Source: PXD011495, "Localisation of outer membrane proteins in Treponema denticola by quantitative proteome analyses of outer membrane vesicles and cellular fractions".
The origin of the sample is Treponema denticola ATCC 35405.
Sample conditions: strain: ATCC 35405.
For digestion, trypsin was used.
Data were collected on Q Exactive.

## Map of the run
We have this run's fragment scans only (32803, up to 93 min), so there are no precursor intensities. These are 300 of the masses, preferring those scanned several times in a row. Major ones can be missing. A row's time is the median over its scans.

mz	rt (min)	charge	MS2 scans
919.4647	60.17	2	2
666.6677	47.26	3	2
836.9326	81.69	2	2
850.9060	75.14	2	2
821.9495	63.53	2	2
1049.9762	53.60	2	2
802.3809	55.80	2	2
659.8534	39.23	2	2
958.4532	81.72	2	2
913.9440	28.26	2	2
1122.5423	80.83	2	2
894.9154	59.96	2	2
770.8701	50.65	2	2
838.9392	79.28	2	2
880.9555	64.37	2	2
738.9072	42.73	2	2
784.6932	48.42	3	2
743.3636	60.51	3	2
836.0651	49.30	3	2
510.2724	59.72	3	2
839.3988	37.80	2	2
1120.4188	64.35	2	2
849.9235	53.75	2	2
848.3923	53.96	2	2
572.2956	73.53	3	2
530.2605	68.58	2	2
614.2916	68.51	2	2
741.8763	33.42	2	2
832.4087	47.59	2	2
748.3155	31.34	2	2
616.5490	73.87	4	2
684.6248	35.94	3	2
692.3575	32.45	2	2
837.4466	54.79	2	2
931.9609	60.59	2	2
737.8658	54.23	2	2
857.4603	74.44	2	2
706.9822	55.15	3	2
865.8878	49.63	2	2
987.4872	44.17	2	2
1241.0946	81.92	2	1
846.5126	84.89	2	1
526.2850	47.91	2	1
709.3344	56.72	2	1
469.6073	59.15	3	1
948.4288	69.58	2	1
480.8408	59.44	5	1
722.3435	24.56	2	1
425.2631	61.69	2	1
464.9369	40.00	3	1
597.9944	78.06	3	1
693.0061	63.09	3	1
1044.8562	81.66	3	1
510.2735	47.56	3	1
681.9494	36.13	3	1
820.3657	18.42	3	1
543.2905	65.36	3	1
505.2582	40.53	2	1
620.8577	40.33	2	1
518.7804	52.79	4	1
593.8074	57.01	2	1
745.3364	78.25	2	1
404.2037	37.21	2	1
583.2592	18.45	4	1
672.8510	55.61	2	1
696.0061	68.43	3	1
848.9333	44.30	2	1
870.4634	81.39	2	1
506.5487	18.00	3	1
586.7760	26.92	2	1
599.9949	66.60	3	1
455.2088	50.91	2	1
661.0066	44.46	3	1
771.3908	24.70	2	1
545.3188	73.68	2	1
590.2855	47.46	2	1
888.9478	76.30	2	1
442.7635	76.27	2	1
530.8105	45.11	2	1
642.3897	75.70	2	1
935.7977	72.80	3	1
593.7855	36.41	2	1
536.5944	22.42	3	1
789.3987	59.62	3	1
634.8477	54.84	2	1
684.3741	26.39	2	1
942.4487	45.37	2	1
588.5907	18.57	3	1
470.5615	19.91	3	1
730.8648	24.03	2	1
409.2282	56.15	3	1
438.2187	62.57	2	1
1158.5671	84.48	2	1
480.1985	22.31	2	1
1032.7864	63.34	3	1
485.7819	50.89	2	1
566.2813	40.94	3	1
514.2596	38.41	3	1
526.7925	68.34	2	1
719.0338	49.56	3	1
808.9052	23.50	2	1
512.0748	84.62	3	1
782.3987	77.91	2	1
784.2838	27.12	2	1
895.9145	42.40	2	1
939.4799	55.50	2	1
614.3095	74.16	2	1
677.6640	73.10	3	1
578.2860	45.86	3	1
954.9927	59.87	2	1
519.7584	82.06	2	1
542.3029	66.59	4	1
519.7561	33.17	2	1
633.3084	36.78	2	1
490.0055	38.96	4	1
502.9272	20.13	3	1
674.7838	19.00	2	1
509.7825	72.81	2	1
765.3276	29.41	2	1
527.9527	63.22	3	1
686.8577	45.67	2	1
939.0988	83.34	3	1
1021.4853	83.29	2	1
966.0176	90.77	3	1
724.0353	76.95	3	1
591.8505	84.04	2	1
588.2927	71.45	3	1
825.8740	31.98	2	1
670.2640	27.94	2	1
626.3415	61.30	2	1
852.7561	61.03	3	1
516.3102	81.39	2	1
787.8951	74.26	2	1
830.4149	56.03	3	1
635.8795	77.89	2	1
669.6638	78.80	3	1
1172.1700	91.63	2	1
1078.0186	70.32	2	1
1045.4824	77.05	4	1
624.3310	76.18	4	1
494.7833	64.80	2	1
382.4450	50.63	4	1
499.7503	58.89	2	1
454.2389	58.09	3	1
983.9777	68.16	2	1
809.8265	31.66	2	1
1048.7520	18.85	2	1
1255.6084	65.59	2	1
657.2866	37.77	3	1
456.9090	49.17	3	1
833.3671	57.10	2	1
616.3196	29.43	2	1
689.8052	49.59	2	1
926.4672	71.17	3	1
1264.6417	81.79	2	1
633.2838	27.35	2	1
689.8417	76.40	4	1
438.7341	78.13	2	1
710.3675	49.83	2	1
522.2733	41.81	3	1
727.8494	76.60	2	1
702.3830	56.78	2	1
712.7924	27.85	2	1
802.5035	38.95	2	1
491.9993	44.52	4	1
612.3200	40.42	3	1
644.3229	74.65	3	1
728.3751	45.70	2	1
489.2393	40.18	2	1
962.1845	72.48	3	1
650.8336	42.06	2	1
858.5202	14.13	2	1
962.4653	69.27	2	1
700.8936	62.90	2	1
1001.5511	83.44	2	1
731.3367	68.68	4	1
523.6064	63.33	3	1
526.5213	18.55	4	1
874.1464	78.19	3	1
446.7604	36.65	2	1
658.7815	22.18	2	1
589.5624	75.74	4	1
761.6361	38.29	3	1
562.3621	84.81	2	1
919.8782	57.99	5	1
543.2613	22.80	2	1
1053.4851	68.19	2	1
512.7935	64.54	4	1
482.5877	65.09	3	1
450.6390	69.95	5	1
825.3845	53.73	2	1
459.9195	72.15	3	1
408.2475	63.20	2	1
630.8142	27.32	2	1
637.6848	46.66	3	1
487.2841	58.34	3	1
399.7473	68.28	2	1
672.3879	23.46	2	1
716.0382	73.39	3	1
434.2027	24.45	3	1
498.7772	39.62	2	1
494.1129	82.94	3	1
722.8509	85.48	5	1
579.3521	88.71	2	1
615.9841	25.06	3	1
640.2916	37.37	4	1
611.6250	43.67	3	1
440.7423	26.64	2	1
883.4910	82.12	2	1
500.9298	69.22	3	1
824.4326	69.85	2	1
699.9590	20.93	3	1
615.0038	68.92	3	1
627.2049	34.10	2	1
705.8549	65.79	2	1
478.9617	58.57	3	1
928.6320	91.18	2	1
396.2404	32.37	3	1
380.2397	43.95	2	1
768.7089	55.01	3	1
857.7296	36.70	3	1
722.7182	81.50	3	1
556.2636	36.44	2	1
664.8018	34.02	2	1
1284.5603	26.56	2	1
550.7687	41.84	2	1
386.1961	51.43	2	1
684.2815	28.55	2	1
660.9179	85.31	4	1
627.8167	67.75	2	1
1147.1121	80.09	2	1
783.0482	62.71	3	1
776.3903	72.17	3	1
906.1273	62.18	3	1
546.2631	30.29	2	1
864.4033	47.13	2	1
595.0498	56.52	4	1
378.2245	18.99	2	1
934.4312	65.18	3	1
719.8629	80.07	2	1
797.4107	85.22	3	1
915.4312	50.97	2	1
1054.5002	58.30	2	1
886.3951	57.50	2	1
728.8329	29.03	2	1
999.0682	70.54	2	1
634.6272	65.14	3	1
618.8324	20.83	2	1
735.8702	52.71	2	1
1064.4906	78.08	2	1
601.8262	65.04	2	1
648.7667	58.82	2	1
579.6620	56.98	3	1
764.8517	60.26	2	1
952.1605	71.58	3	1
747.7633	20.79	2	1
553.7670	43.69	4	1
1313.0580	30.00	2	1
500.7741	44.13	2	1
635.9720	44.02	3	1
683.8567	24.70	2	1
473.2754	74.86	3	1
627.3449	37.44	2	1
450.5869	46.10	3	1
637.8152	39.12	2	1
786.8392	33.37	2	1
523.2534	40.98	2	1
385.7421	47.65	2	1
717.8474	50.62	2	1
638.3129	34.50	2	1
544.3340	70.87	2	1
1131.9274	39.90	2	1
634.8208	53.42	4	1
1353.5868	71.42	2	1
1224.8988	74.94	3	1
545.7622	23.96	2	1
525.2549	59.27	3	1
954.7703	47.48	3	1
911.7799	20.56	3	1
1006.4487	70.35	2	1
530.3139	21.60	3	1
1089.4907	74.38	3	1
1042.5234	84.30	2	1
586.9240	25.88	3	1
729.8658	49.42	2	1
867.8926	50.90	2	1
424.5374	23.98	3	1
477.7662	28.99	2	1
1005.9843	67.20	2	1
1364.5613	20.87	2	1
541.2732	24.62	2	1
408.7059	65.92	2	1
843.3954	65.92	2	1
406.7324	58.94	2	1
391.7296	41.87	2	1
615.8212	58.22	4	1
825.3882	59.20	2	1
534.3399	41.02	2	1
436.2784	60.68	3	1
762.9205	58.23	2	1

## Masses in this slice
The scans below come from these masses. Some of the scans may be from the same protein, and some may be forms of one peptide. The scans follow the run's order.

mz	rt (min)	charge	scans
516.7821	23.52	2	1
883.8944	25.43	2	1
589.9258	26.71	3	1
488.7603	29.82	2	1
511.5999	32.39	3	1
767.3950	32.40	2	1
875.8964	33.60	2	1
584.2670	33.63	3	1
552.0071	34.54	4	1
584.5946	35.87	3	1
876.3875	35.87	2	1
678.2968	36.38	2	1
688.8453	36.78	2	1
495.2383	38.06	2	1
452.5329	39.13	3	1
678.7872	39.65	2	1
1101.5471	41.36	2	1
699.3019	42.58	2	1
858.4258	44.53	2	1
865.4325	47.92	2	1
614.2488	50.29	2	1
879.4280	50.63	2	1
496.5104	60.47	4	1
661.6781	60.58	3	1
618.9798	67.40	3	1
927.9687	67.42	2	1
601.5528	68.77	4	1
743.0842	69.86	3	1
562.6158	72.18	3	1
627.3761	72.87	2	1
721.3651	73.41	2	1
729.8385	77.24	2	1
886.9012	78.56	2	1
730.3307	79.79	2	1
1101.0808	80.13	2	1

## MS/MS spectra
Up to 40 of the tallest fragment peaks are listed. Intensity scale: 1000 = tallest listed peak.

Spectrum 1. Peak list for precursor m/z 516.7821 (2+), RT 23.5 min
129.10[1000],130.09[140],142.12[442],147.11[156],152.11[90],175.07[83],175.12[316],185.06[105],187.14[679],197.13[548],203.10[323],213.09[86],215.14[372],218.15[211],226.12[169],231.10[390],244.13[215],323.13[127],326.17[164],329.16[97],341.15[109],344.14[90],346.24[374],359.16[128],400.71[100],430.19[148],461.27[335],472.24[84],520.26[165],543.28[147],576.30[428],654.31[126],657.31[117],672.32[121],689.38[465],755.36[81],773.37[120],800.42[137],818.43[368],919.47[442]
Marked peaks:
y1 +K 147.11
y2 +A 218.15
y3 +K 346.24
y4 +D 461.27
y5 +D 576.30
y6 +I 689.38
y7 +E 818.43
y8 +T 919.47
b2 +IT 215.14
y1-H2O 129.10
y1-NH3 130.09
y7-H2O 800.42
y7-H2O²⁺ 400.71
b2-H2O 197.13
b3-H2O 326.17
a2 187.14
internal TE-CO 203.10
internal TE-H2O 213.09
internal TE 231.10
internal DK 244.13
internal IDD 344.14
internal DDK 359.16
internal DDKA 430.19
internal IDDK 472.24
Possible peptides: {"ITEIDDKAK": "99%"}
Protein: Uncharacterized protein (TDE_2779, Q73IZ8)

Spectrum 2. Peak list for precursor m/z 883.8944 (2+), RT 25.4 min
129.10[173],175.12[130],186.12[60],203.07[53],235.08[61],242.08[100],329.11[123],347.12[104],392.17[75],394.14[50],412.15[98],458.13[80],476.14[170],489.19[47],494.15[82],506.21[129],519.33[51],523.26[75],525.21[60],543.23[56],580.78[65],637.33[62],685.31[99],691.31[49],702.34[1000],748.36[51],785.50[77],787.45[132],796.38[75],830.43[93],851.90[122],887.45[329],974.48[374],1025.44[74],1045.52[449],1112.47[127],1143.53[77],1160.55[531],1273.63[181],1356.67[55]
Marked peaks:
y1 +R 175.12
y3 +GC[Carbamidomethyl] 392.17
y4 +N 506.21
y6 +PV 702.34
y7 +K 830.43
y8 +G 887.45
y9 +S 974.48
y10 +A 1045.52
y10²⁺ 523.26
y11 +D 1160.55
y11²⁺ 580.78
y12 +I 1273.63
y12²⁺ 637.33
b2 +DS 203.07
b4 +GS 347.12
b5 +M[Oxidation] 494.15
y4-NH3 489.19
y6-NH3 685.31
y11-NH3 1143.53
y13-CH4SO 1356.67
b3-H2O 242.08
b4-H2O 329.11
b5-H2O 476.14
precursor-CH4SO²⁺ 851.90
internal GK 186.12
internal SM[Oxidation] 235.08
Possible peptides: {"DSGSM[Oxidation]IDASGKPVNGC[Carbamidomethyl]R": "99%"}
Protein: Uncharacterized protein (TDE_2779, Q73IZ8)

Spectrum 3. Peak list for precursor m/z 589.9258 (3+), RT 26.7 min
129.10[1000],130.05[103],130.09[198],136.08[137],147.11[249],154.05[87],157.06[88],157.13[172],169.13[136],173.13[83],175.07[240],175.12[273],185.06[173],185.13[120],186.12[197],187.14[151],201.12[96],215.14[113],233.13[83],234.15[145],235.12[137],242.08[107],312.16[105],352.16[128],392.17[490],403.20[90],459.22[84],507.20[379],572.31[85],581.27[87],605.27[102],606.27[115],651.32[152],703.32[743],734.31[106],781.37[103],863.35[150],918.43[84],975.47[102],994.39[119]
Against scan 2, the neutral mass is about 0.98 Da heavier. Recurring here: that scan's y1 and y3. Moved by the same mass, divided by the ion's charge: scan 2's y4 to 507.20, y6 to 703.32, y9 to 975.47, y11²⁺ to 581.27.
Marked peaks:
y1 +R 175.12
y3 +GC[Carbamidomethyl] 392.17
y4 +N[Deamidated] 507.20
y5 +V 606.27
y6 +P 703.32
y6²⁺ 352.16
y9 +SGK 975.47
y11²⁺ +DA 581.27
b2-H2O 185.06
b3-H2O 242.08
a2 175.07
internal PVN[Deamidated] 312.16
Possible peptides: {"DSGSM[Oxidation]IDASGKPVN[Deamidated]GC[Carbamidomethyl]R": "90%"}
Protein: Uncharacterized protein (TDE_2779, Q73IZ8)

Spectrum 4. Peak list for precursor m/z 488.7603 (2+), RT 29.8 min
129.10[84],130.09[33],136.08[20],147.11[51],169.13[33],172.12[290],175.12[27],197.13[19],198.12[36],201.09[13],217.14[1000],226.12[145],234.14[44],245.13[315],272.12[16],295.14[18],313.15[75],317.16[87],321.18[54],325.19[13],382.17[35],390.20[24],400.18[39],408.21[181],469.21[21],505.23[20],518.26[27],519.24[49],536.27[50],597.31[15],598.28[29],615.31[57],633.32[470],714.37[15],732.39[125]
Marked peaks:
y1 +K 147.11
y2 +S 234.14
y3 +S 321.18
y4 +S 408.21
y5 +Q 536.27
y6 +P 633.32
y6²⁺ 317.16
y7 +V 732.39
b2 +MI 245.13
y1-H2O 129.10
y1-NH3 130.09
y4-H2O 390.20
y5-H2O 518.26
y5-NH3 519.24
y6-H2O 615.31
y7-H2O 714.37
a2 217.14
internal VP-CO 169.13
internal VP 197.13
internal PQ-CO 198.12
internal PQ 226.12
internal PQS-H2O 295.14
internal PQS 313.15
internal VPQ 325.19
internal PQSS 400.18
Possible peptides: {"MIVPQSSSK": "99%"}
Protein: Uncharacterized protein (TDE_2779, Q73IZ8)

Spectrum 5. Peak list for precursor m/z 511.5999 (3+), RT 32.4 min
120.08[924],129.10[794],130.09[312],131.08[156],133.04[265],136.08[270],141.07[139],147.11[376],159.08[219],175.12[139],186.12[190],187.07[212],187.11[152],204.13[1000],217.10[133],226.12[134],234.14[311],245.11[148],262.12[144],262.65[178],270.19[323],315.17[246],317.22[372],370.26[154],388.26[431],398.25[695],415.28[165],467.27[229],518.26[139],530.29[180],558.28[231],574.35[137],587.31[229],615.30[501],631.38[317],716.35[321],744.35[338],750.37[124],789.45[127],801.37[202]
Marked peaks:
y1 +K 147.11
y2 +G 204.13
y3 +L 317.22
y4 +A 388.26
y6 +SV 574.35
y7 +G 631.38
y9 +GT 789.45
b2 +RL 270.19
b3 +Q 398.25
b4 +C[Carbamidomethyl] 558.28
b5 +G 615.30
b6 +E 744.35
b7 +G 801.37
y1-H2O 129.10
y1-NH3 130.09
y2-H2O 186.12
y2-NH3 187.11
a3 370.26
a4 530.29
a5 587.31
a6 716.35
internal GT-CO 131.08
internal GT-H2O 141.07
internal GT 159.08
internal GE 187.07
internal GSVA 315.17
immonium C(cam) 133.04
Possible peptides: {"RLQC[Carbamidomethyl]GEGTGSVALGK": "99%"}
Protein: Uncharacterized protein (TDE_2779, Q73IZ8)

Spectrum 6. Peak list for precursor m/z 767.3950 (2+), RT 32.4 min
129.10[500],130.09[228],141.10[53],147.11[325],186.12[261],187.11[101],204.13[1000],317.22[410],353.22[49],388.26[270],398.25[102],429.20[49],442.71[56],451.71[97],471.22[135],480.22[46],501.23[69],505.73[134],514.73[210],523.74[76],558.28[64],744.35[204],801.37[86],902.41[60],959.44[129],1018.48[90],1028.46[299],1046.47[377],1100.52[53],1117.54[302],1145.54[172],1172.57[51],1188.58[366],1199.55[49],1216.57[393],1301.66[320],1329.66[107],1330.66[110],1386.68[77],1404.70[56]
Marked peaks:
y1 +K 147.11
y2 +G 204.13
y3 +L 317.22
y4 +A 388.26
b3 +RLQ 398.25
b4 +C[Carbamidomethyl] 558.28
b6 +GE 744.35
b7 +G 801.37
b8 +T 902.41
b8²⁺ 451.71
b9 +G 959.44
b9²⁺ 480.22
b10 +S 1046.47
b10²⁺ 523.74
b11 +V 1145.54
b12 +A 1216.57
b13 +L 1329.66
b14 +G 1386.68
y1-H2O 129.10
y1-NH3 130.09
y2-H2O 186.12
y2-NH3 187.11
b8-H2O²⁺ 442.71
b9-H2O²⁺ 471.22
b10-H2O 1028.46
b10-H2O²⁺ 514.73
b12-NH3 1199.55
a10 1018.48
a11 1117.54
a12 1188.58
a13 1301.66
b13 13C 1330.66
Possible peptides: {"RLQC[Carbamidomethyl]GEGTGSVALGK picked at isotope +1": "99%"}
Protein: Uncharacterized protein (TDE_2779, Q73IZ8)

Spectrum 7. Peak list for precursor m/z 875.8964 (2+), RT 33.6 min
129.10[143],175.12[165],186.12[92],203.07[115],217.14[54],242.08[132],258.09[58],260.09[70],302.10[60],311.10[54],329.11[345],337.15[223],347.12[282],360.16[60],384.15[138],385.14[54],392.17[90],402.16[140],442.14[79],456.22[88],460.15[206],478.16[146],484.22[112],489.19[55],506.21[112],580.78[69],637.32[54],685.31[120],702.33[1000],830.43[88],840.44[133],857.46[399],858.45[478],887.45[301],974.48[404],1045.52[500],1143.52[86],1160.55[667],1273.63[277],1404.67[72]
Relative to scan 2, the neutral mass is about 16.00 Da lighter. Recurring here: scan 2's y7, y8, y9, y10, y11, y11²⁺, y12 and y12²⁺. Shifted by that mass: that scan's b5 to 478.16.
Marked peaks:
y1 +R 175.12
y3 +GC[Carbamidomethyl] 392.17
y4 +N 506.21
y6 +PV 702.33
y7 +K 830.43
y8 +G 887.45
y9 +S 974.48
y10 +A 1045.52
y11 +D 1160.55
y11²⁺ 580.78
y12 +I 1273.63
y12²⁺ 637.32
y13 +M 1404.67
b2 +DS 203.07
b3 +G 260.09
b4 +S 347.12
b5 +M 478.16
y4-NH3 489.19
y6-NH3 685.31
y11-NH3 1143.52
b3-H2O 242.08
b4-H2O 329.11
b5-H2O 460.15
internal GK 186.12
internal MID 360.16
Possible peptides: {"DSGSMIDASGKPVNGC[Carbamidomethyl]R": "99%"}
Protein: Uncharacterized protein (TDE_2779, Q73IZ8)

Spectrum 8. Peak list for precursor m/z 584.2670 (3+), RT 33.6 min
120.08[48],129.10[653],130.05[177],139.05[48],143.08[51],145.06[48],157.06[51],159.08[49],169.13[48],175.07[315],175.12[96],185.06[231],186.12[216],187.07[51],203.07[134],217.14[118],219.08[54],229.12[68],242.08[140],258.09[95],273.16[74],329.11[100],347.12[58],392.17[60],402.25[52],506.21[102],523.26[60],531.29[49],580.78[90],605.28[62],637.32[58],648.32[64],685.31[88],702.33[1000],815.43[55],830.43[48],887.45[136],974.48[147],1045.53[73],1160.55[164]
The same neutral mass as scan 7, in a different charge state and at about the same time. Shared peaks include scan 7's y6, y7, y8, y9, y10, y11, y11²⁺ and y12²⁺.
Marked peaks:
y1 +R 175.12
y3 +GC[Carbamidomethyl] 392.17
y4 +N 506.21
y5 +V 605.28
y6 +P 702.33
y7 +K 830.43
y8 +G 887.45
y9 +S 974.48
y10 +A 1045.53
y10²⁺ 523.26
y11 +D 1160.55
y11²⁺ 580.78
y12²⁺ +I 637.32
b2 +DS 203.07
b4 +GS 347.12
y6-NH3 685.31
b2-H2O 185.06
b3-H2O 242.08
b4-H2O 329.11
a2 175.07
internal SG 145.06
internal AS 159.08
internal GK 186.12
internal DA 187.07
internal SM 219.08
internal ID 229.12
internal SGK 273.16
Possible peptides: {"DSGSMIDASGKPVNGC[Carbamidomethyl]R": "99%"}
Protein: Uncharacterized protein (TDE_2779, Q73IZ8)

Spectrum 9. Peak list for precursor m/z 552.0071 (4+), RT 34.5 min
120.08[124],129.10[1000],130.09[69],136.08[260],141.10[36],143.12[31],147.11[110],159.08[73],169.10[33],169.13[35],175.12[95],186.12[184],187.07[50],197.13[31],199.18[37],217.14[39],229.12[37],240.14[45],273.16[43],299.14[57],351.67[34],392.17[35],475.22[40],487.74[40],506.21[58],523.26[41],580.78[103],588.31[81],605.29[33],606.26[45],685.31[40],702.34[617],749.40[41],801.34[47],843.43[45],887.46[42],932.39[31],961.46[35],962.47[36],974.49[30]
Against scan 8, the neutral mass is about 454.22 Da heavier. Recurring here: that scan's y3, y4, y5, y6, y8, y9, y10²⁺ and y11²⁺. Moved by the same mass: scan 8's b4 to 801.34 (b7 here).
Marked peaks:
y1 +R 175.12
y3 +GC[Carbamidomethyl] 392.17
y4 +N 506.21
y5 +V 605.29
y6 +P 702.34
y6²⁺ 351.67
y8 +GK 887.46
y9 +S 974.49
y9²⁺ 487.74
y10²⁺ +A 523.26
y11²⁺ +D 580.78
b7 801.34
b8 +M 932.39
y6-NH3 685.31
a2 299.14
internal AS 159.08
internal PV-CO 169.13
internal GK 186.12
internal DA 187.07
internal PV 197.13
internal ID 229.12
internal SGK 273.16
immonium Y 136.08
Possible peptides: {"YYKDSGSMIDASGKPVNGC[Carbamidomethyl]R": "99%"}
Protein: Uncharacterized protein (TDE_2779, Q73IZ8)

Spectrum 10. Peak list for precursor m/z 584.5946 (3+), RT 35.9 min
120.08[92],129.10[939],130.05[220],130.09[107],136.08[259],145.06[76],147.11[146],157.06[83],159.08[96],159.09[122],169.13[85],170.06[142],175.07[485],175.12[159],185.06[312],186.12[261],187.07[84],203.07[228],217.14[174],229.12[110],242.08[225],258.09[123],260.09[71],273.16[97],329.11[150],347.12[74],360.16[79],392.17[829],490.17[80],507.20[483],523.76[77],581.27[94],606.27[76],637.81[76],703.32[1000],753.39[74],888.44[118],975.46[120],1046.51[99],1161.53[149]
Compared with scan 8, the neutral mass is about 0.98 Da heavier. The peaks in common include scan 8's b2, b4, y1 and y3. Moved by the same mass: that scan's y4 to 507.20, y5 to 606.27, y6 to 703.32, y8 to 888.44, y9 to 975.46.
Marked peaks:
y1 +R 175.12
y3 +GC[Carbamidomethyl] 392.17
y4 +N[Deamidated] 507.20
y5 +V 606.27
y6 +P 703.32
y8 +GK 888.44
y9 +S 975.46
y10 +A 1046.51
y10²⁺ 523.76
y11 +D 1161.53
y11²⁺ 581.27
y12²⁺ +I 637.81
b2 +DS 203.07
b3 +G 260.09
b4 +S 347.12
y4-NH3 490.17
b2-H2O 185.06
b3-H2O 242.08
b4-H2O 329.11
a2 175.07
internal SG 145.06
internal AS 159.08
internal GK 186.12
internal DA 187.07
internal ID 229.12
internal SGK 273.16
internal MID 360.16
Possible peptides: {"DSGSMIDASGKPVN[Deamidated]GC[Carbamidomethyl]R": "99%"}
Protein: Uncharacterized protein (TDE_2779, Q73IZ8)

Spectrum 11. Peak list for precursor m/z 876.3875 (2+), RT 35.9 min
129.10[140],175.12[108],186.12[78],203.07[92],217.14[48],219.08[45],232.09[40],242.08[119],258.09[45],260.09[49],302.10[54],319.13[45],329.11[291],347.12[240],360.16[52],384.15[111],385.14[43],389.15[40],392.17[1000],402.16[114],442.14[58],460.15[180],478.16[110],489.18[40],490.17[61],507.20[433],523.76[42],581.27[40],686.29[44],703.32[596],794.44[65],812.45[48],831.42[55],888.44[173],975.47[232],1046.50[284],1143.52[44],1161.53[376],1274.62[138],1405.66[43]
The same neutral mass as scan 10, in a different charge state and at about the same time. The peaks in common include that scan's y4, y6, y8, y9, y10, y10²⁺, y11 and y11²⁺.
Marked peaks:
y1 +R 175.12
y3 +GC[Carbamidomethyl] 392.17
y4 +N[Deamidated] 507.20
y6 +PV 703.32
y7 +K 831.42
y8 +G 888.44
y9 +S 975.47
y10 +A 1046.50
y10²⁺ 523.76
y11 +D 1161.53
y11²⁺ 581.27
y12 +I 1274.62
y13 +M 1405.66
b2 +DS 203.07
b3 +G 260.09
b4 +S 347.12
b5 +M 478.16
y4-H2O 489.18
y4-NH3 490.17
y6-NH3 686.29
y11-H2O 1143.52
b3-H2O 242.08
b4-H2O 329.11
b5-H2O 460.15
a3 232.09
a4 319.13
internal GK 186.12
internal SM 219.08
internal MID 360.16
Possible peptides: {"DSGSMIDASGKPVN[Deamidated]GC[Carbamidomethyl]R": "99%"}
Protein: Uncharacterized protein (TDE_2779, Q73IZ8)

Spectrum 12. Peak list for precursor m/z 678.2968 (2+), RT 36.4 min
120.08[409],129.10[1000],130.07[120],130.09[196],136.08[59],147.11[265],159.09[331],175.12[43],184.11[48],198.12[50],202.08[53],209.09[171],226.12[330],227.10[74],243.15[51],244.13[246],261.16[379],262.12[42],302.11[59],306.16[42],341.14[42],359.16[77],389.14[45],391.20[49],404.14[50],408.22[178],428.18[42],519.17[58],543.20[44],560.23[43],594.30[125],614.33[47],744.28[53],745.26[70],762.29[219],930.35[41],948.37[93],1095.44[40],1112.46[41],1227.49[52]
Marked peaks:
y1 +K 147.11
y2 +N 261.16
y3 +F 408.22
y4 +W 594.30
y9 1112.46
y10 +D 1227.49
b2 +KD 244.13
b3 +D 359.16
b5 +SN 560.23
b7 +SD 762.29
b8 +W 948.37
b9 +F 1095.44
y1-H2O 129.10
y1-NH3 130.09
y2-H2O 243.15
y3-NH3 391.20
b2-H2O 226.12
b2-NH3 227.10
b3-H2O 341.14
b4-H2O 428.18
b5-NH3 543.20
b7-H2O 744.28
b7-NH3 745.26
b8-H2O 930.35
internal SN 202.08
internal FN 262.12
internal DW 302.11
internal SDW 389.14
internal DSNS 404.14
immonium F 120.08
immonium W 159.09
Possible peptides: {"KDDSNSDWFNK": "99%"}
Protein: Uncharacterized protein (TDE_2779, Q73IZ8)

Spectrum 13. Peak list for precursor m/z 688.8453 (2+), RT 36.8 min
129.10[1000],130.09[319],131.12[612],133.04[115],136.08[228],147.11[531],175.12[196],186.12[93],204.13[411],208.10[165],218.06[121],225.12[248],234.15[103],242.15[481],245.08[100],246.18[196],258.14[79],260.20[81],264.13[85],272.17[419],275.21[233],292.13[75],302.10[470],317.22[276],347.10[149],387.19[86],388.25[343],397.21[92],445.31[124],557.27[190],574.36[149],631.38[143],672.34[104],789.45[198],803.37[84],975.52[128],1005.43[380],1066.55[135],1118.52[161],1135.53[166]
Relative to scan 5, the neutral mass is about 156.10 Da lighter. The peaks in common include that scan's y1, y2, y3, y4, y6, y7 and y9. Shifted by that mass: scan 5's b3 to 242.15 (b2 here).
Marked peaks:
y1 +K 147.11
y2 +G 204.13
y3 +L 317.22
y4 +A 388.25
y6 +SV 574.36
y7 +G 631.38
y9 +GT 789.45
y11 +GE 975.52
y12 +C[Carbamidomethyl] 1135.53
b2 +LQ 242.15
y1-H2O 129.10
y1-NH3 130.09
y2-H2O 186.12
y12-NH3 1118.52
b2-NH3 225.12
internal SVA 258.14
internal C[Carbamidomethyl]GE 347.10
immonium C(cam) 133.04
Possible peptides: {"LQC[Carbamidomethyl]GEGTGSVALGK": "99%"}
Protein: Uncharacterized protein (TDE_2779, Q73IZ8)

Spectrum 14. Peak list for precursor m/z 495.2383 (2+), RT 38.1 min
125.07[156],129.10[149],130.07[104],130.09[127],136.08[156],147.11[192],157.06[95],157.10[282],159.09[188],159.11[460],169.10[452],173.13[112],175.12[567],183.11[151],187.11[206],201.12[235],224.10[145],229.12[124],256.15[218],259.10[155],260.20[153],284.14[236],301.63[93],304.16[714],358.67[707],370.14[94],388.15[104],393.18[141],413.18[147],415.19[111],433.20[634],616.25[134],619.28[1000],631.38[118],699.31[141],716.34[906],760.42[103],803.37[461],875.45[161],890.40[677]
Marked peaks:
y1 +R 175.12
y2 +E 304.16
y3 +E 433.20
y4 +W 619.28
y5 +P 716.34
y5²⁺ 358.67
y6 +S 803.37
y7 +S 890.40
b2 +VS 187.11
y3-H2O 415.19
y4-NH3²⁺ 301.63
y5-NH3 699.31
y6-H2O²⁺ 393.18
b2-H2O 169.10
a2 159.11
internal PW 284.14
internal PWE 413.18
immonium W 159.09
Possible peptides: {"VSSPWEER": "99%"}
Protein: Uncharacterized protein (TDE_2779, Q73IZ8)
Another precursor seems to contribute: IDESGNIIK, 2+, precursor 494.77. Ions: y1 147.11, b2 229.12, y2 260.20, b6 616.25, y6 631.38, y7 760.42, y8 875.45

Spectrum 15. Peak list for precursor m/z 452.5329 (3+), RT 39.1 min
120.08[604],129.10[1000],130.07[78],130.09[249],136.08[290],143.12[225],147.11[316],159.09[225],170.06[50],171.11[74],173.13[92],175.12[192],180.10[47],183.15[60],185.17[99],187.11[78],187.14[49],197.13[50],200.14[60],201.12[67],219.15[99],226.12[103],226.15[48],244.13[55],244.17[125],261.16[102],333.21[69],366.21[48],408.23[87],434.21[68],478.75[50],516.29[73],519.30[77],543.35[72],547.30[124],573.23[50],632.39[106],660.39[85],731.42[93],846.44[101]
Same neutral mass as scan 12, at another charge, but 3 min later. Recurring here: that scan's b2, y1, y2 and y3.
Marked peaks:
y1 +K 147.11
y2 +N 261.16
y3 +F 408.23
b2 +KD 244.13
y1-H2O 129.10
y1-NH3 130.09
b2-H2O 226.12
immonium F 120.08
immonium W 159.09
Possible peptides: {"KDDSNSDWFNK": "90%"}
Protein: Uncharacterized protein (TDE_2779, Q73IZ8)

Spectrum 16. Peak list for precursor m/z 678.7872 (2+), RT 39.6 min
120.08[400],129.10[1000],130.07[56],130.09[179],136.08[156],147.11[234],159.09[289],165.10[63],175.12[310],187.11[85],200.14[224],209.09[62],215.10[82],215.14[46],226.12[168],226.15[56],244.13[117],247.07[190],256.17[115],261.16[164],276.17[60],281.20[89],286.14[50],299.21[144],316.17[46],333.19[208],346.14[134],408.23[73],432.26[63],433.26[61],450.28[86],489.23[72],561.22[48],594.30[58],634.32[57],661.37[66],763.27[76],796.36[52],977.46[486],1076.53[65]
Compared with scan 12, the neutral mass is about 0.98 Da heavier. The peaks in common include that scan's b2, y1, y2, y3 and y4. Moved by the same mass: that scan's b5 to 561.22, b7 to 763.27.
Marked peaks:
y1 +K 147.11
y2 +N 261.16
y3 +F 408.23
y4 +W 594.30
y6 +SD 796.36
b2 +KD 244.13
b5 +DSN[Deamidated] 561.22
b7 +SD 763.27
y1-H2O 129.10
y1-NH3 130.09
b2-H2O 226.12
immonium F 120.08
immonium W 159.09
Possible peptides: {"KDDSN[Deamidated]SDWFNK": "95%"}
Protein: Uncharacterized protein (TDE_2779, Q73IZ8)

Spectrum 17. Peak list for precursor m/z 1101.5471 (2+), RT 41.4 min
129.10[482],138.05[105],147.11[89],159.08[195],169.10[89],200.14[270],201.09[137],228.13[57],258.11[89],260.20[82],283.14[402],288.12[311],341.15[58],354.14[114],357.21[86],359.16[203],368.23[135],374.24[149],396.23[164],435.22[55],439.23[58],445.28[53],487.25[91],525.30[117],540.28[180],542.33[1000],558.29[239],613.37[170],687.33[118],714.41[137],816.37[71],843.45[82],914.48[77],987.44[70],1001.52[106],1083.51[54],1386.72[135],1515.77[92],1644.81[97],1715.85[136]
Marked peaks:
y1 +K 147.11
y2 +I 260.20
y3 +N 374.24
y4 +A 445.28
y5 +P 542.33
y6 +A 613.37
y7 +T 714.41
y8 +E 843.45
y10 +SA 1001.52
y14 1386.72
y15 +E 1515.77
y16 +E 1644.81
y17 +A 1715.85
b2 +TG 159.08
b3 +E 288.12
b4 +A 359.16
b5 +K 487.25
b6 +A 558.29
b7 +E 687.33
b8 +E 816.37
b10 +GN 987.44
y1-H2O 129.10
y3-NH3 357.21
y5-NH3 525.30
b4-H2O 341.15
b6-H2O 540.28
internal AP 169.10
internal AK 200.14
internal EA 201.09
internal NL 228.13
internal GEA 258.11
internal PAN 283.14
internal PANI 396.23
Possible peptides: {"TGEAKAEEGNLTSAETAPANIK": "99%"}
Protein: Uncharacterized protein (TDE_2779, Q73IZ8)

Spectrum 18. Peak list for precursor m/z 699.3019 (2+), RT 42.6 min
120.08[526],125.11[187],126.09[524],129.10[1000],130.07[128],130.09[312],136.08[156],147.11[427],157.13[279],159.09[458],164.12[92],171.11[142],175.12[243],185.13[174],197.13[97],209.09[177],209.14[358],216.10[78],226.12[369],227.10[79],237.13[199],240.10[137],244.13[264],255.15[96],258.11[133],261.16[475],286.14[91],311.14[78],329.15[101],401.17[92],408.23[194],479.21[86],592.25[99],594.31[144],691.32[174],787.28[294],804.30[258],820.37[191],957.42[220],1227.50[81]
Compared with scan 12, this peptide measures about 42.01 Da heavier. Shared peaks include that scan's y1, y2, y3, y4 and y10. Moved by the same mass: scan 12's b2 to 286.14, b3 to 401.17, b7 to 804.30.
Marked peaks:
y1 +K 147.11
y2 +N 261.16
y3 +F 408.23
y4 +W 594.31
y10 1227.50
b1 +[Acetyl]-K 171.11
b2 +D 286.14
b3 +D 401.17
b7 804.30
y1-H2O 129.10
y1-NH3 130.09
y2-NH3 244.13
y5-H2O 691.32
b7-NH3 787.28
immonium F 120.08
immonium W 159.09
Possible peptides: {"[Acetyl]-KDDSNSDWFNK": "90%"}
Protein: Uncharacterized protein (TDE_2779, Q73IZ8)

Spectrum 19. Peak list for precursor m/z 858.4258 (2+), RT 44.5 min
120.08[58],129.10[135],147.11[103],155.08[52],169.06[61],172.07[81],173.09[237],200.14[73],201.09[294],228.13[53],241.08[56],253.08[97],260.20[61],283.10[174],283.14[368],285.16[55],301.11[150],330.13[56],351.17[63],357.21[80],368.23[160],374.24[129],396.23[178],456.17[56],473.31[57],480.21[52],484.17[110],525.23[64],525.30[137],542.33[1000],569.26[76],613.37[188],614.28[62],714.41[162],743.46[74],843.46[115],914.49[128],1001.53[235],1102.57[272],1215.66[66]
Relative to scan 17, the neutral mass is about 486.24 Da lighter. The peaks in common include scan 17's y1, y2, y3, y5, y6, y7, y8 and y10. Shifted by that mass: that scan's b7 to 201.09 (b2 here), b8 to 330.13 (b3 here).
Marked peaks:
y1 +K 147.11
y2 +I 260.20
y3 +N 374.24
y5 +PA 542.33
y6 +A 613.37
y7 +T 714.41
y8 +E 843.46
y9 +A 914.49
y10 +S 1001.53
y11 +T 1102.57
y12 +L 1215.66
b2 +AE 201.09
b3 +E 330.13
b6 +GNL 614.28
y1-H2O 129.10
y3-NH3 357.21
y5-NH3 525.30
b5-NH3 484.17
a2 173.09
internal GN 172.07
internal NL-CO 200.14
internal NL 228.13
internal EGN-H2O 283.10
internal PAN 283.14
internal GNL 285.16
internal EGN 301.11
internal PANI 396.23
Possible peptides: {"AEEGNLTSAETAPANIK": "99%"}
Protein: Uncharacterized protein (TDE_2779, Q73IZ8)

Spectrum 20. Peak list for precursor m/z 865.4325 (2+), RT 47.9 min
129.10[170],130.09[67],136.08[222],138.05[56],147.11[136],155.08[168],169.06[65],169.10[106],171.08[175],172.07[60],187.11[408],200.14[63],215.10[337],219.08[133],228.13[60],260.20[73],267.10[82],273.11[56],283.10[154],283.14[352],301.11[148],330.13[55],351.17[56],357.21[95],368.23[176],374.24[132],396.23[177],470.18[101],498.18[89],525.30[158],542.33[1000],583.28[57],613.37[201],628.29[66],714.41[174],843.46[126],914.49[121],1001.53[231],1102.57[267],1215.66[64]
Relative to scan 19, this peptide measures about 14.01 Da heavier. The peaks in common include scan 19's y5, y6, y7, y8, y9, y10, y11 and y12. Shifted by that mass: scan 19's b2 to 215.10, b6 to 628.29.
Marked peaks:
y1 +K 147.11
y2 +I 260.20
y3 +N 374.24
y5 +PA 542.33
y6 +A 613.37
y7 +T 714.41
y8 +E 843.46
y9 +A 914.49
y10 +S 1001.53
y11 +T 1102.57
y12 +L 1215.66
b2 +AE[Methyl] 215.10
b6 628.29
y1-H2O 129.10
y1-NH3 130.09
y3-NH3 357.21
y5-NH3 525.30
b5-NH3 498.18
a2 187.11
internal AP 169.10
internal GN 172.07
internal NL-CO 200.14
internal NL 228.13
internal E[Methyl]E 273.11
internal EGN-H2O 283.10
internal PAN 283.14
internal EGN 301.11
internal E[Methyl]EG 330.13
internal PANI 396.23
Possible peptides: {"AE[Methyl]EGNLTSAETAPANIK": "85%"}
Protein: Uncharacterized protein (TDE_2779, Q73IZ8)

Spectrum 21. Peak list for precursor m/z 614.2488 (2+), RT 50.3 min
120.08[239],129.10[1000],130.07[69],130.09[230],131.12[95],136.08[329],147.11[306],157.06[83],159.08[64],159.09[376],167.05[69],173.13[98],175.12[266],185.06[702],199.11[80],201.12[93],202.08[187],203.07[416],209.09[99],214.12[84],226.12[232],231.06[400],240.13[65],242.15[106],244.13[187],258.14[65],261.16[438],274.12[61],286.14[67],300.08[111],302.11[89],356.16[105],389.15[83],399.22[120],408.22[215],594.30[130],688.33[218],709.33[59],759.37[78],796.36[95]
Relative to scan 15, the neutral mass is about 128.09 Da lighter. The peaks in common include that scan's y1, y2 and y3.
Marked peaks:
y1 +K 147.11
y2 +N 261.16
y3 +F 408.22
y4 +W 594.30
y5 +D 709.33
y6 +S 796.36
b2 +DD 231.06
y1-H2O 129.10
y1-NH3 130.09
y2-NH3 244.13
b3-H2O 300.08
a2 203.07
internal SN 202.08
internal DW-CO 274.12
internal DW 302.11
internal SDW 389.15
immonium F 120.08
immonium W 159.09
Possible peptides: {"DDSNSDWFNK": "99%"}
Protein: Uncharacterized protein (TDE_2779, Q73IZ8)

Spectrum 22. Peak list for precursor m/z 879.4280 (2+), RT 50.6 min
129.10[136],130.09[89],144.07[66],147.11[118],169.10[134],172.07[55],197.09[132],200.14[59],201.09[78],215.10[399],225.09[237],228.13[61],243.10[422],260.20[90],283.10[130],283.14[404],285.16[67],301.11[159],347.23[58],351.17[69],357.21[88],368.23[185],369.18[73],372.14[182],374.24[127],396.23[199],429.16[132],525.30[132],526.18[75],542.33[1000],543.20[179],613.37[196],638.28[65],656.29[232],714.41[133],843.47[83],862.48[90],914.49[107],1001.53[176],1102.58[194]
Compared with scan 19, the neutral mass is about 42.00 Da heavier. Recurring here: scan 19's y2, y3, y5, y6, y7, y9, y10 and y11. Moved by the same mass: that scan's b2 to 243.10, b3 to 372.14, b6 to 656.29.
Marked peaks:
y1 +K 147.11
y2 +I 260.20
y3 +N 374.24
y5 +PA 542.33
y6 +A 613.37
y7 +T 714.41
y9 +AE 914.49
y10 +S 1001.53
y11 +T 1102.58
b2 +[Acetyl]-AE 243.10
b3 +E 372.14
b4 +G 429.16
b5 +N 543.20
b6 +L 656.29
y1-H2O 129.10
y1-NH3 130.09
y3-NH3 357.21
y5-NH3 525.30
b2-H2O 225.09
b5-NH3 526.18
b6-H2O 638.28
a2 215.10
internal AP 169.10
internal GN 172.07
internal NL-CO 200.14
internal AE 201.09
internal NL 228.13
internal EGN-H2O 283.10
internal PAN 283.14
internal GNL 285.16
internal EGN 301.11
internal PANI 396.23
Possible peptides: {"[Acetyl]-AEEGNLTSAETAPANIK": "85%"}
Protein: Uncharacterized protein (TDE_2779, Q73IZ8)

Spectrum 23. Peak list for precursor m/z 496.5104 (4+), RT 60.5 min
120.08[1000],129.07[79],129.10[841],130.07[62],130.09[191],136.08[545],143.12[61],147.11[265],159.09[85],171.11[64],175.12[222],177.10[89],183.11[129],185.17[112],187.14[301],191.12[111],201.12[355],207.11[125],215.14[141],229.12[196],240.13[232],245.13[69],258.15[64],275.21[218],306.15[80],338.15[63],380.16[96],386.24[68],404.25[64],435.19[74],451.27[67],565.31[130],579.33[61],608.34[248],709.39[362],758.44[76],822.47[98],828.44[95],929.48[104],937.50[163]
Marked peaks:
y1 +K 147.11
y2 +K 275.21
y3 +E 404.25
y5 +GF 608.34
y6 +T 709.39
y7 +I 822.47
y8 +D 937.50
y1-H2O 129.10
y1-NH3 130.09
y3-H2O 386.24
internal IT-CO 187.14
internal LD-CO 201.12
internal IT 215.14
internal LD 229.12
internal EK-H2O 240.13
internal EK 258.15
internal TGF 306.15
internal TGFE 435.19
immonium F 120.08
immonium Y 136.08
Possible peptides: {"NGNKYEQVLDITGFEKK": "90%"}
Protein: Uncharacterized protein (TDE_2779, Q73IZ8)

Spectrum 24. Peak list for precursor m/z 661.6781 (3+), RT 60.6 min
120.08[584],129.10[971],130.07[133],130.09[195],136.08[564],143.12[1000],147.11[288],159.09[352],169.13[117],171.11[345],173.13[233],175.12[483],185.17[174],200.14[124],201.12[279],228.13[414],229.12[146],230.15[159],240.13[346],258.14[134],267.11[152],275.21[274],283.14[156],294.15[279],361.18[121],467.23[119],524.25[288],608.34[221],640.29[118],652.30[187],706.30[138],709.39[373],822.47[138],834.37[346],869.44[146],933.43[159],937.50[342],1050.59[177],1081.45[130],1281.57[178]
The same neutral mass as scan 23, in a different charge state and at about the same time. Shared peaks include scan 23's y1, y2, y5, y6, y7 and y8.
Marked peaks:
y1 +K 147.11
y2 +K 275.21
y5 +GFE 608.34
y6 +T 709.39
y7 +I 822.47
y8 +D 937.50
y9 +L 1050.59
b7 834.37
b8²⁺ +V 467.23
y1-H2O 129.10
y1-NH3 130.09
immonium F 120.08
immonium Y 136.08
Possible peptides: {"NGNKYEQVLDITGFEKK": "99%"}
Protein: Uncharacterized protein (TDE_2779, Q73IZ8)
Another precursor seems to contribute: AVSIEHSIM[Oxidation]C[Carbamidomethyl]WQYADR, 3+, precursor 661.30. Ions: b2 171.11, y1 175.12, b3 258.14, y3 361.18, y4 524.25, y5 652.30

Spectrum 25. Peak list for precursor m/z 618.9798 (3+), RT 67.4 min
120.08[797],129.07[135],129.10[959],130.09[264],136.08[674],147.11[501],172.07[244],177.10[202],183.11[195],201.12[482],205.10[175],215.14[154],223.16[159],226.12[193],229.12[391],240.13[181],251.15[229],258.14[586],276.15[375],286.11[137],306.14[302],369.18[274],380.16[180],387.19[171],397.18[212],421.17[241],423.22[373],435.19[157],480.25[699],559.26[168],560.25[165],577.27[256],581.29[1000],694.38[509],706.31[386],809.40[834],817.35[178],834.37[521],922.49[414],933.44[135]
Compared with scan 24, the neutral mass is about 128.09 Da lighter. Recurring here: scan 24's b7 and y1. Moved by the same mass: scan 24's y5 to 480.25 (y4 here), y6 to 581.29 (y5 here), y7 to 694.38 (y6 here), y8 to 809.40 (y7 here), y9 to 922.49 (y8 here).
Marked peaks:
y1 +K 147.11
y2 +E 276.15
y3 +F 423.22
y4 +G 480.25
y5 +T 581.29
y6 +I 694.38
y7 +D 809.40
y8 +L 922.49
b2 +NG 172.07
b3 +N 286.11
b5 +KY 577.27
b6 +E 706.31
b7 +Q 834.37
b8 +V 933.44
y1-H2O 129.10
y1-NH3 130.09
y2-H2O 258.14
b4-NH3 397.18
b5-H2O 559.26
b5-NH3 560.25
b7-NH3 817.35
internal GF-CO 177.10
internal LD-CO 201.12
internal GF 205.10
internal IT 215.14
internal LD 229.12
internal TGF 306.14
internal DITG 387.19
internal YEQ 421.17
internal TGFE 435.19
immonium F 120.08
immonium Y 136.08
Possible peptides: {"NGNKYEQVLDITGFEK": "99%"}
Protein: Uncharacterized protein (TDE_2779, Q73IZ8)

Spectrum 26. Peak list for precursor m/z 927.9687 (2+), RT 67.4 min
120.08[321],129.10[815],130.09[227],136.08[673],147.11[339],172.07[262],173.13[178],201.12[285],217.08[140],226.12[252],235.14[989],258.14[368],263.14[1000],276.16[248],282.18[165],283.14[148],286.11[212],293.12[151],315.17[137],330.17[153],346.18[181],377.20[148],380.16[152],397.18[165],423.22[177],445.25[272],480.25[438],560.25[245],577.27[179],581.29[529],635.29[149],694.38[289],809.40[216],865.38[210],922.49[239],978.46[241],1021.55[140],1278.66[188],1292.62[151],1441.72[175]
The same neutral mass as scan 25, at another charge and at about the same time. Shared peaks include that scan's y1, y2, y3, y4, y5, y6, y7 and y8.
Marked peaks:
y1 +K 147.11
y2 +E 276.16
y3 +F 423.22
y4 +G 480.25
y5 +T 581.29
y6 +I 694.38
y7 +D 809.40
y8 +L 922.49
y9 +V 1021.55
y11 +EQ 1278.66
y12 +Y 1441.72
b2 +NG 172.07
b3 +N 286.11
b5 +KY 577.27
y1-H2O 129.10
y1-NH3 130.09
y2-H2O 258.14
b4-NH3 397.18
b5-NH3 560.25
internal DIT 330.17
immonium F 120.08
immonium Y 136.08
Possible peptides: {"NGNKYEQVLDITGFEK": "99%"}
Protein: Uncharacterized protein (TDE_2779, Q73IZ8)

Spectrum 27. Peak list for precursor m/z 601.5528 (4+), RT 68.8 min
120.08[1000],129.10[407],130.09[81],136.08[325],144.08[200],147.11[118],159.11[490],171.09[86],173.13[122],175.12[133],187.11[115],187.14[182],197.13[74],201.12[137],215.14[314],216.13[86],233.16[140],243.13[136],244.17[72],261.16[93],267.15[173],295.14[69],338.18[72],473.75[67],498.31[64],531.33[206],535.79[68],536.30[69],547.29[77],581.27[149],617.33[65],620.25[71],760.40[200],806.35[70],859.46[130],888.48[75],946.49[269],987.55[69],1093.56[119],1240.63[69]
Marked peaks:
y1 +K 147.11
y4 +ERV 531.33
y6 +ND 760.40
y7 +V 859.46
y8 +S 946.49
y8²⁺ 473.75
y9 +F 1093.56
y9²⁺ 547.29
y10 +F 1240.63
b2 +SV 187.11
b8 806.35
y1-H2O 129.10
y1-NH3 130.09
a2 159.11
internal SI-CO 173.13
internal SI 201.12
internal IE-CO 215.14
internal SK 216.13
internal IF-CO 233.16
internal IE 243.13
internal IF 261.16
internal FF-CO 267.15
internal FF 295.14
immonium F 120.08
Possible peptides: {"SVSKDSDSIEIFFSVNDERVK picked at isotope +2": "90%"}
Protein: Uncharacterized protein (TDE_2779, Q73IZ8)

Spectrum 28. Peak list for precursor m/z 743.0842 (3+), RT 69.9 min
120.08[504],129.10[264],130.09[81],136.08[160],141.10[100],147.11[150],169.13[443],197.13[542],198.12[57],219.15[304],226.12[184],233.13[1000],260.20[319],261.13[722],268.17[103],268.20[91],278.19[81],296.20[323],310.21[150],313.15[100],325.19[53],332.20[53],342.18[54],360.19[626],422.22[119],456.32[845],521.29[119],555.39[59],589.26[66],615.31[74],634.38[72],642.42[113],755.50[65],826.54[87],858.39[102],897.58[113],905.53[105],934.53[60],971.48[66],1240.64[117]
Marked peaks:
y1 +K 147.11
y2 +I 260.20
y4 +PV 456.32
y5 +V 555.39
y6 +S 642.42
y7 +L 755.50
y8 +A 826.54
y9 +A 897.58
y18²⁺ 934.53
b2 +M[Oxidation]I 261.13
b3 +V 360.19
y1-H2O 129.10
y1-NH3 130.09
b2-CH4SO 197.13
b3-CH4SO 296.20
b3-H2O 342.18
a2 233.13
a3 332.20
internal PQ-CO 198.12
internal PQ 226.12
internal IVP 310.21
internal PQS 313.15
internal VPQ 325.19
internal PQSSSK 615.31
Possible peptides: {"M[Oxidation]IVPQSSSKNEIAALSVPVIK": "99%"}
Protein: Uncharacterized protein (TDE_2779, Q73IZ8)

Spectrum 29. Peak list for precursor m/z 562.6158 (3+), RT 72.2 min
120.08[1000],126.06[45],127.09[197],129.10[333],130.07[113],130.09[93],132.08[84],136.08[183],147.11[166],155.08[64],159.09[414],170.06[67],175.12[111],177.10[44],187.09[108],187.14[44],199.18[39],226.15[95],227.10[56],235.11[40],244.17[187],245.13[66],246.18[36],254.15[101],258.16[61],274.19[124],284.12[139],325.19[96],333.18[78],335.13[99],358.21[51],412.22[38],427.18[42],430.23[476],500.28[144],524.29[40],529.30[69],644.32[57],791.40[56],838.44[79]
Marked peaks:
y1 +K 147.11
y3 +GE 333.18
y4 +P 430.23
y5 +V 529.30
y6 +D 644.32
y7 +F 791.40
y1-H2O 129.10
y1-NH3 130.09
y4-H2O 412.22
b3-NH3 325.19
internal PG-CO 127.09
internal PG 155.08
internal VPG 254.15
internal PGE 284.12
internal NGY 335.13
immonium F 120.08
immonium Y 136.08
immonium W 159.09
Possible peptides: {"VKNGYFWFDVPGEK": "90%"}
Protein: Uncharacterized protein (TDE_2779, Q73IZ8)

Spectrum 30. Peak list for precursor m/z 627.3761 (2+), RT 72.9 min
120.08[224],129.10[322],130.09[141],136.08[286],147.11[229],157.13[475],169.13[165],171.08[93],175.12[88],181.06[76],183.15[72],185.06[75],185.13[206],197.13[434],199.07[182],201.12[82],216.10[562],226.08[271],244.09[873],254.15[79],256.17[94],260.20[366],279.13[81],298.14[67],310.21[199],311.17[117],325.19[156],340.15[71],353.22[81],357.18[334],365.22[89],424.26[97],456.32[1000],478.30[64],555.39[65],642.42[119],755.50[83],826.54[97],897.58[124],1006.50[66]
Against scan 28, the neutral mass is about 973.49 Da lighter. Recurring here: scan 28's y1, y2, y4, y5, y6, y7, y8 and y9.
Marked peaks:
y1 +K 147.11
y2 +I 260.20
y4 +PV 456.32
y5 +V 555.39
y6 +S 642.42
y7 +L 755.50
y8 +A 826.54
y9 +A 897.58
b2 +NE 244.09
b3 +I 357.18
y1-H2O 129.10
y1-NH3 130.09
b2-H2O 226.08
b3-NH3 340.15
a2 216.10
internal IA-CO 157.13
internal VP-CO 169.13
internal IA 185.13
internal VP 197.13
internal LS 201.12
internal IAA 256.17
internal PVI 310.21
Possible peptides: {"NEIAALSVPVIK": "99%"}
Protein: Uncharacterized protein (TDE_2779, Q73IZ8)

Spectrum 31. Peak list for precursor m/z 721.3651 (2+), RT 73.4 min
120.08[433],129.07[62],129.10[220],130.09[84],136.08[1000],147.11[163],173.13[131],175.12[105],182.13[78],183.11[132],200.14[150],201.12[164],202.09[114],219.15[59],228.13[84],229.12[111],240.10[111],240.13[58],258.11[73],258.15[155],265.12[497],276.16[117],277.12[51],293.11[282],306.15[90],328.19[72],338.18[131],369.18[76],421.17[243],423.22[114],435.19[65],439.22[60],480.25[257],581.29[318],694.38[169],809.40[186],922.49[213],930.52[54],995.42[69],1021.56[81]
Against scan 25, this peptide measures about 413.20 Da lighter. The peaks in common include scan 25's y1, y2, y3, y4, y5, y6, y7 and y8. Shifted by that mass: scan 25's b6 to 293.11 (b2 here), b7 to 421.17 (b3 here).
Marked peaks:
y1 +K 147.11
y2 +E 276.16
y3 +F 423.22
y4 +G 480.25
y5 +T 581.29
y6 +I 694.38
y7 +D 809.40
y8 +L 922.49
y9 +V 1021.56
b2 +YE 293.11
b3 +Q 421.17
y1-H2O 129.10
y1-NH3 130.09
y2-H2O 258.15
a2 265.12
internal QV-CO 200.14
internal LD-CO 201.12
internal QV 228.13
internal LD 229.12
internal EQ-H2O 240.10
internal EQ 258.11
internal FE 277.12
internal TGF 306.15
internal VLD 328.19
internal TGFE 435.19
immonium F 120.08
immonium Y 136.08
Possible peptides: {"YEQVLDITGFEK": "99%"}
Protein: Uncharacterized protein (TDE_2779, Q73IZ8)

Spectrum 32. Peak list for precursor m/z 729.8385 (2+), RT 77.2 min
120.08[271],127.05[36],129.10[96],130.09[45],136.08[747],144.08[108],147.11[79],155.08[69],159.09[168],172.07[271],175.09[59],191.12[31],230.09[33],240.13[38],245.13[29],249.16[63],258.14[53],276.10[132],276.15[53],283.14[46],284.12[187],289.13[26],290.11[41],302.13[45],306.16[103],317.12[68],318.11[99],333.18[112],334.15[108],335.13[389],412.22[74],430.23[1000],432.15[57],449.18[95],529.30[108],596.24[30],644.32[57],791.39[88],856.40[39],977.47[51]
Relative to scan 29, the neutral mass is about 227.16 Da lighter. The peaks in common include scan 29's y1, y3, y4, y5, y6 and y7.
Marked peaks:
y1 +K 147.11
y2 +E 276.15
y3 +G 333.18
y4 +P 430.23
y5 +V 529.30
y6 +D 644.32
y7 +F 791.39
y8 +W 977.47
b2 +NG 172.07
b3 +Y 335.13
y1-H2O 129.10
y1-NH3 130.09
y2-H2O 258.14
y4-H2O 412.22
b3-H2O 317.12
b3-NH3 318.11
a2 144.08
internal PG 155.08
internal PGE 284.12
internal FW-CO 306.16
internal FW 334.15
internal WFD 449.18
internal FWFD 596.24
immonium F 120.08
immonium Y 136.08
immonium W 159.09
Possible peptides: {"NGYFWFDVPGEK": "99%"}
Protein: Uncharacterized protein (TDE_2779, Q73IZ8)

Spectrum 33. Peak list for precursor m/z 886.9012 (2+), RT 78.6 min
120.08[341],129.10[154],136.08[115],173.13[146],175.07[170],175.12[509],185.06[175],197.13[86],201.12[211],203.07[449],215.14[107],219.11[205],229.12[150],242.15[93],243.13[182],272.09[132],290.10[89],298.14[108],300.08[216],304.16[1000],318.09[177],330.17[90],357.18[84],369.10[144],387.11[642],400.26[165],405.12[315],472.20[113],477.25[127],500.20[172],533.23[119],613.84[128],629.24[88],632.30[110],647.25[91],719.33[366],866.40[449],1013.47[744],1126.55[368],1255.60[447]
Marked peaks:
y1 +R 175.12
y2 +E 304.16
y4 +ND 533.23
y5 +V 632.30
y6 +S 719.33
y7 +F 866.40
y8 +F 1013.47
y9 +I 1126.55
y10 +E 1255.60
b2 +DS 203.07
b3 +D 318.09
b4 +S 405.12
b6 +IE 647.25
b2-H2O 185.06
b3-H2O 300.08
b4-H2O 387.11
b5-H2O 500.20
b6-H2O 629.24
a2 175.07
a3 290.10
internal SI-CO 173.13
internal SI 201.12
internal IE-CO 215.14
internal IE 243.13
internal SIE 330.17
immonium F 120.08
Possible peptides: {"DSDSIEIFFSVNDER": "99%"}
Protein: Uncharacterized protein (TDE_2779, Q73IZ8)

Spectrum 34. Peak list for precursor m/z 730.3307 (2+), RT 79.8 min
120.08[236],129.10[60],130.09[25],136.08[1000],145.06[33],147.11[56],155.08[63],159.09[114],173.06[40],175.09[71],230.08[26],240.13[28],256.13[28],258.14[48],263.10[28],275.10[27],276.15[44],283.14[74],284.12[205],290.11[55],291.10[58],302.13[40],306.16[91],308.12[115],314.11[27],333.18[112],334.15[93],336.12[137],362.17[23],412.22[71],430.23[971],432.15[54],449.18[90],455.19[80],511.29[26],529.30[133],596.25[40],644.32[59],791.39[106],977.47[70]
Compared with scan 32, this peptide measures about 0.98 Da heavier. Shared peaks include scan 32's y1, y2, y3, y4, y5, y6, y7 and y8. Shifted by that mass: that scan's b2 to 173.06, b3 to 336.12.
Marked peaks:
y1 +K 147.11
y2 +E 276.15
y3 +G 333.18
y4 +P 430.23
y5 +V 529.30
y6 +D 644.32
y7 +F 791.39
y8 +W 977.47
b2 +N[Deamidated]G 173.06
b3 +Y 336.12
y1-H2O 129.10
y1-NH3 130.09
y2-H2O 258.14
y4-H2O 412.22
y5-H2O 511.29
a2 145.06
a3 308.12
internal PG 155.08
internal FD 263.10
internal PGE 284.12
internal FW-CO 306.16
internal FW 334.15
internal FDV 362.17
internal WFD 449.18
internal FWFD 596.25
immonium F 120.08
immonium Y 136.08
immonium W 159.09
Possible peptides: {"N[Deamidated]GYFWFDVPGEK": "98%"}
Protein: Uncharacterized protein (TDE_2779, Q73IZ8)

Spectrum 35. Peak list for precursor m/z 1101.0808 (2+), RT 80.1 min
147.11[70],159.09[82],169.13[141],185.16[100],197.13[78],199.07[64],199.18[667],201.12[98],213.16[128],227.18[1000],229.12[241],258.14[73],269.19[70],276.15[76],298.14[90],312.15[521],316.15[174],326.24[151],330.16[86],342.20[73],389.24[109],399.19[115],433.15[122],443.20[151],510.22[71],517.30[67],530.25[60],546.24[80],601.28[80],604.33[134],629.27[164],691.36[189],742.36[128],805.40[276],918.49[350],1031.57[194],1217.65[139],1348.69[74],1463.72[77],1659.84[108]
Marked peaks:
y1 +K 147.11
y2 +E 276.15
y3 +L 389.24
y4 +Q 517.30
y5 +S 604.33
y6 +S 691.36
y7 +N 805.40
y8 +L 918.49
y9 +I 1031.57
y10 +W 1217.65
y11 +M 1348.69
y12 +D 1463.72
y14 +PV 1659.84
b2 +LL 227.18
b3 +V 326.24
y2-H2O 258.14
a2 199.18
internal PV-CO 169.13
internal LV-CO 185.16
internal PV 197.13
internal VE-CO 201.12
internal LV 213.16
internal VE 229.12
internal VES-H2O 298.14
internal PVD 312.15
internal VES 316.15
internal LVE 342.20
internal DMW 433.15
internal PVDM 443.20
internal DMWI 546.24
internal PVDMW 629.27
internal PVDMWI 742.36
immonium W 159.09
Possible peptides: {"LLVESPVDMWILNSSQLEK": "99%"}
Protein: Uncharacterized protein (TDE_2779, Q73IZ8)

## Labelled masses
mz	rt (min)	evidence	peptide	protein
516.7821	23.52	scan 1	ITEIDDKAK	Uncharacterized protein (Q73IZ8)
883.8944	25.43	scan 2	DSGSM[Oxidation]IDASGKPVNGC[Carbamidomethyl]R	Uncharacterized protein (Q73IZ8)
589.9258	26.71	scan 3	DSGSM[Oxidation]IDASGKPVN[Deamidated]GC[Carbamidomethyl]R	Uncharacterized protein (Q73IZ8)
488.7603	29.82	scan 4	MIVPQSSSK	Uncharacterized protein (Q73IZ8)
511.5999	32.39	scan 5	RLQC[Carbamidomethyl]GEGTGSVALGK	Uncharacterized protein (Q73IZ8)
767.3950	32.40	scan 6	RLQC[Carbamidomethyl]GEGTGSVALGK picked at isotope +1	Uncharacterized protein (Q73IZ8)
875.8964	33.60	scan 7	DSGSMIDASGKPVNGC[Carbamidomethyl]R	Uncharacterized protein (Q73IZ8)
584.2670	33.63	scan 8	DSGSMIDASGKPVNGC[Carbamidomethyl]R	Uncharacterized protein (Q73IZ8)
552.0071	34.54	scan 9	YYKDSGSMIDASGKPVNGC[Carbamidomethyl]R	Uncharacterized protein (Q73IZ8)
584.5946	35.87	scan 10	DSGSMIDASGKPVN[Deamidated]GC[Carbamidomethyl]R	Uncharacterized protein (Q73IZ8)
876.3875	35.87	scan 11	DSGSMIDASGKPVN[Deamidated]GC[Carbamidomethyl]R	Uncharacterized protein (Q73IZ8)
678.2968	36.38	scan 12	KDDSNSDWFNK	Uncharacterized protein (Q73IZ8)
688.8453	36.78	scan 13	LQC[Carbamidomethyl]GEGTGSVALGK	Uncharacterized protein (Q73IZ8)
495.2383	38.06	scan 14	VSSPWEER	Uncharacterized protein (Q73IZ8)
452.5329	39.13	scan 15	KDDSNSDWFNK	Uncharacterized protein (Q73IZ8)
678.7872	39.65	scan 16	KDDSN[Deamidated]SDWFNK	Uncharacterized protein (Q73IZ8)
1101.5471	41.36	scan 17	TGEAKAEEGNLTSAETAPANIK	Uncharacterized protein (Q73IZ8)
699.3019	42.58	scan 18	[Acetyl]-KDDSNSDWFNK	Uncharacterized protein (Q73IZ8)
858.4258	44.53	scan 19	AEEGNLTSAETAPANIK	Uncharacterized protein (Q73IZ8)
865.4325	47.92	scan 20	AE[Methyl]EGNLTSAETAPANIK	Uncharacterized protein (Q73IZ8)
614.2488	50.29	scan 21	DDSNSDWFNK	Uncharacterized protein (Q73IZ8)
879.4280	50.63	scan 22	[Acetyl]-AEEGNLTSAETAPANIK	Uncharacterized protein (Q73IZ8)
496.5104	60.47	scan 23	NGNKYEQVLDITGFEKK	Uncharacterized protein (Q73IZ8)
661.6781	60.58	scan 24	NGNKYEQVLDITGFEKK	Uncharacterized protein (Q73IZ8)
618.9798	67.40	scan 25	NGNKYEQVLDITGFEK	Uncharacterized protein (Q73IZ8)
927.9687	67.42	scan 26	NGNKYEQVLDITGFEK	Uncharacterized protein (Q73IZ8)
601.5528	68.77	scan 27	SVSKDSDSIEIFFSVNDERVK picked at isotope +2	Uncharacterized protein (Q73IZ8)
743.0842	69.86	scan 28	M[Oxidation]IVPQSSSKNEIAALSVPVIK	Uncharacterized protein (Q73IZ8)
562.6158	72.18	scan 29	VKNGYFWFDVPGEK	Uncharacterized protein (Q73IZ8)
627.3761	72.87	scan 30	NEIAALSVPVIK	Uncharacterized protein (Q73IZ8)
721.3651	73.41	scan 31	YEQVLDITGFEK	Uncharacterized protein (Q73IZ8)
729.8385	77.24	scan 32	NGYFWFDVPGEK	Uncharacterized protein (Q73IZ8)
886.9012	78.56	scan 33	DSDSIEIFFSVNDER	Uncharacterized protein (Q73IZ8)
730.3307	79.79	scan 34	N[Deamidated]GYFWFDVPGEK	Uncharacterized protein (Q73IZ8)
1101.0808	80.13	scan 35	LLVESPVDMWILNSSQLEK	Uncharacterized protein (Q73IZ8)

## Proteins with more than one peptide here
- Scans 1, 2, 3, 4, 5, 6, 7, 8, 9, 10, 11, 12, 13, 14, 15, 16, 17, 18, 19, 20, 21, 22, 23, 24, 25, 26, 27, 28, 29, 30, 31, 32, 33, 34 and 35: 21 peptides of Uncharacterized protein (TDE_2779, Q73IZ8). These scans cover residues 36-63, 69-83, 92-108, 113-208, 223-233 and 247-254 of its 265 residues.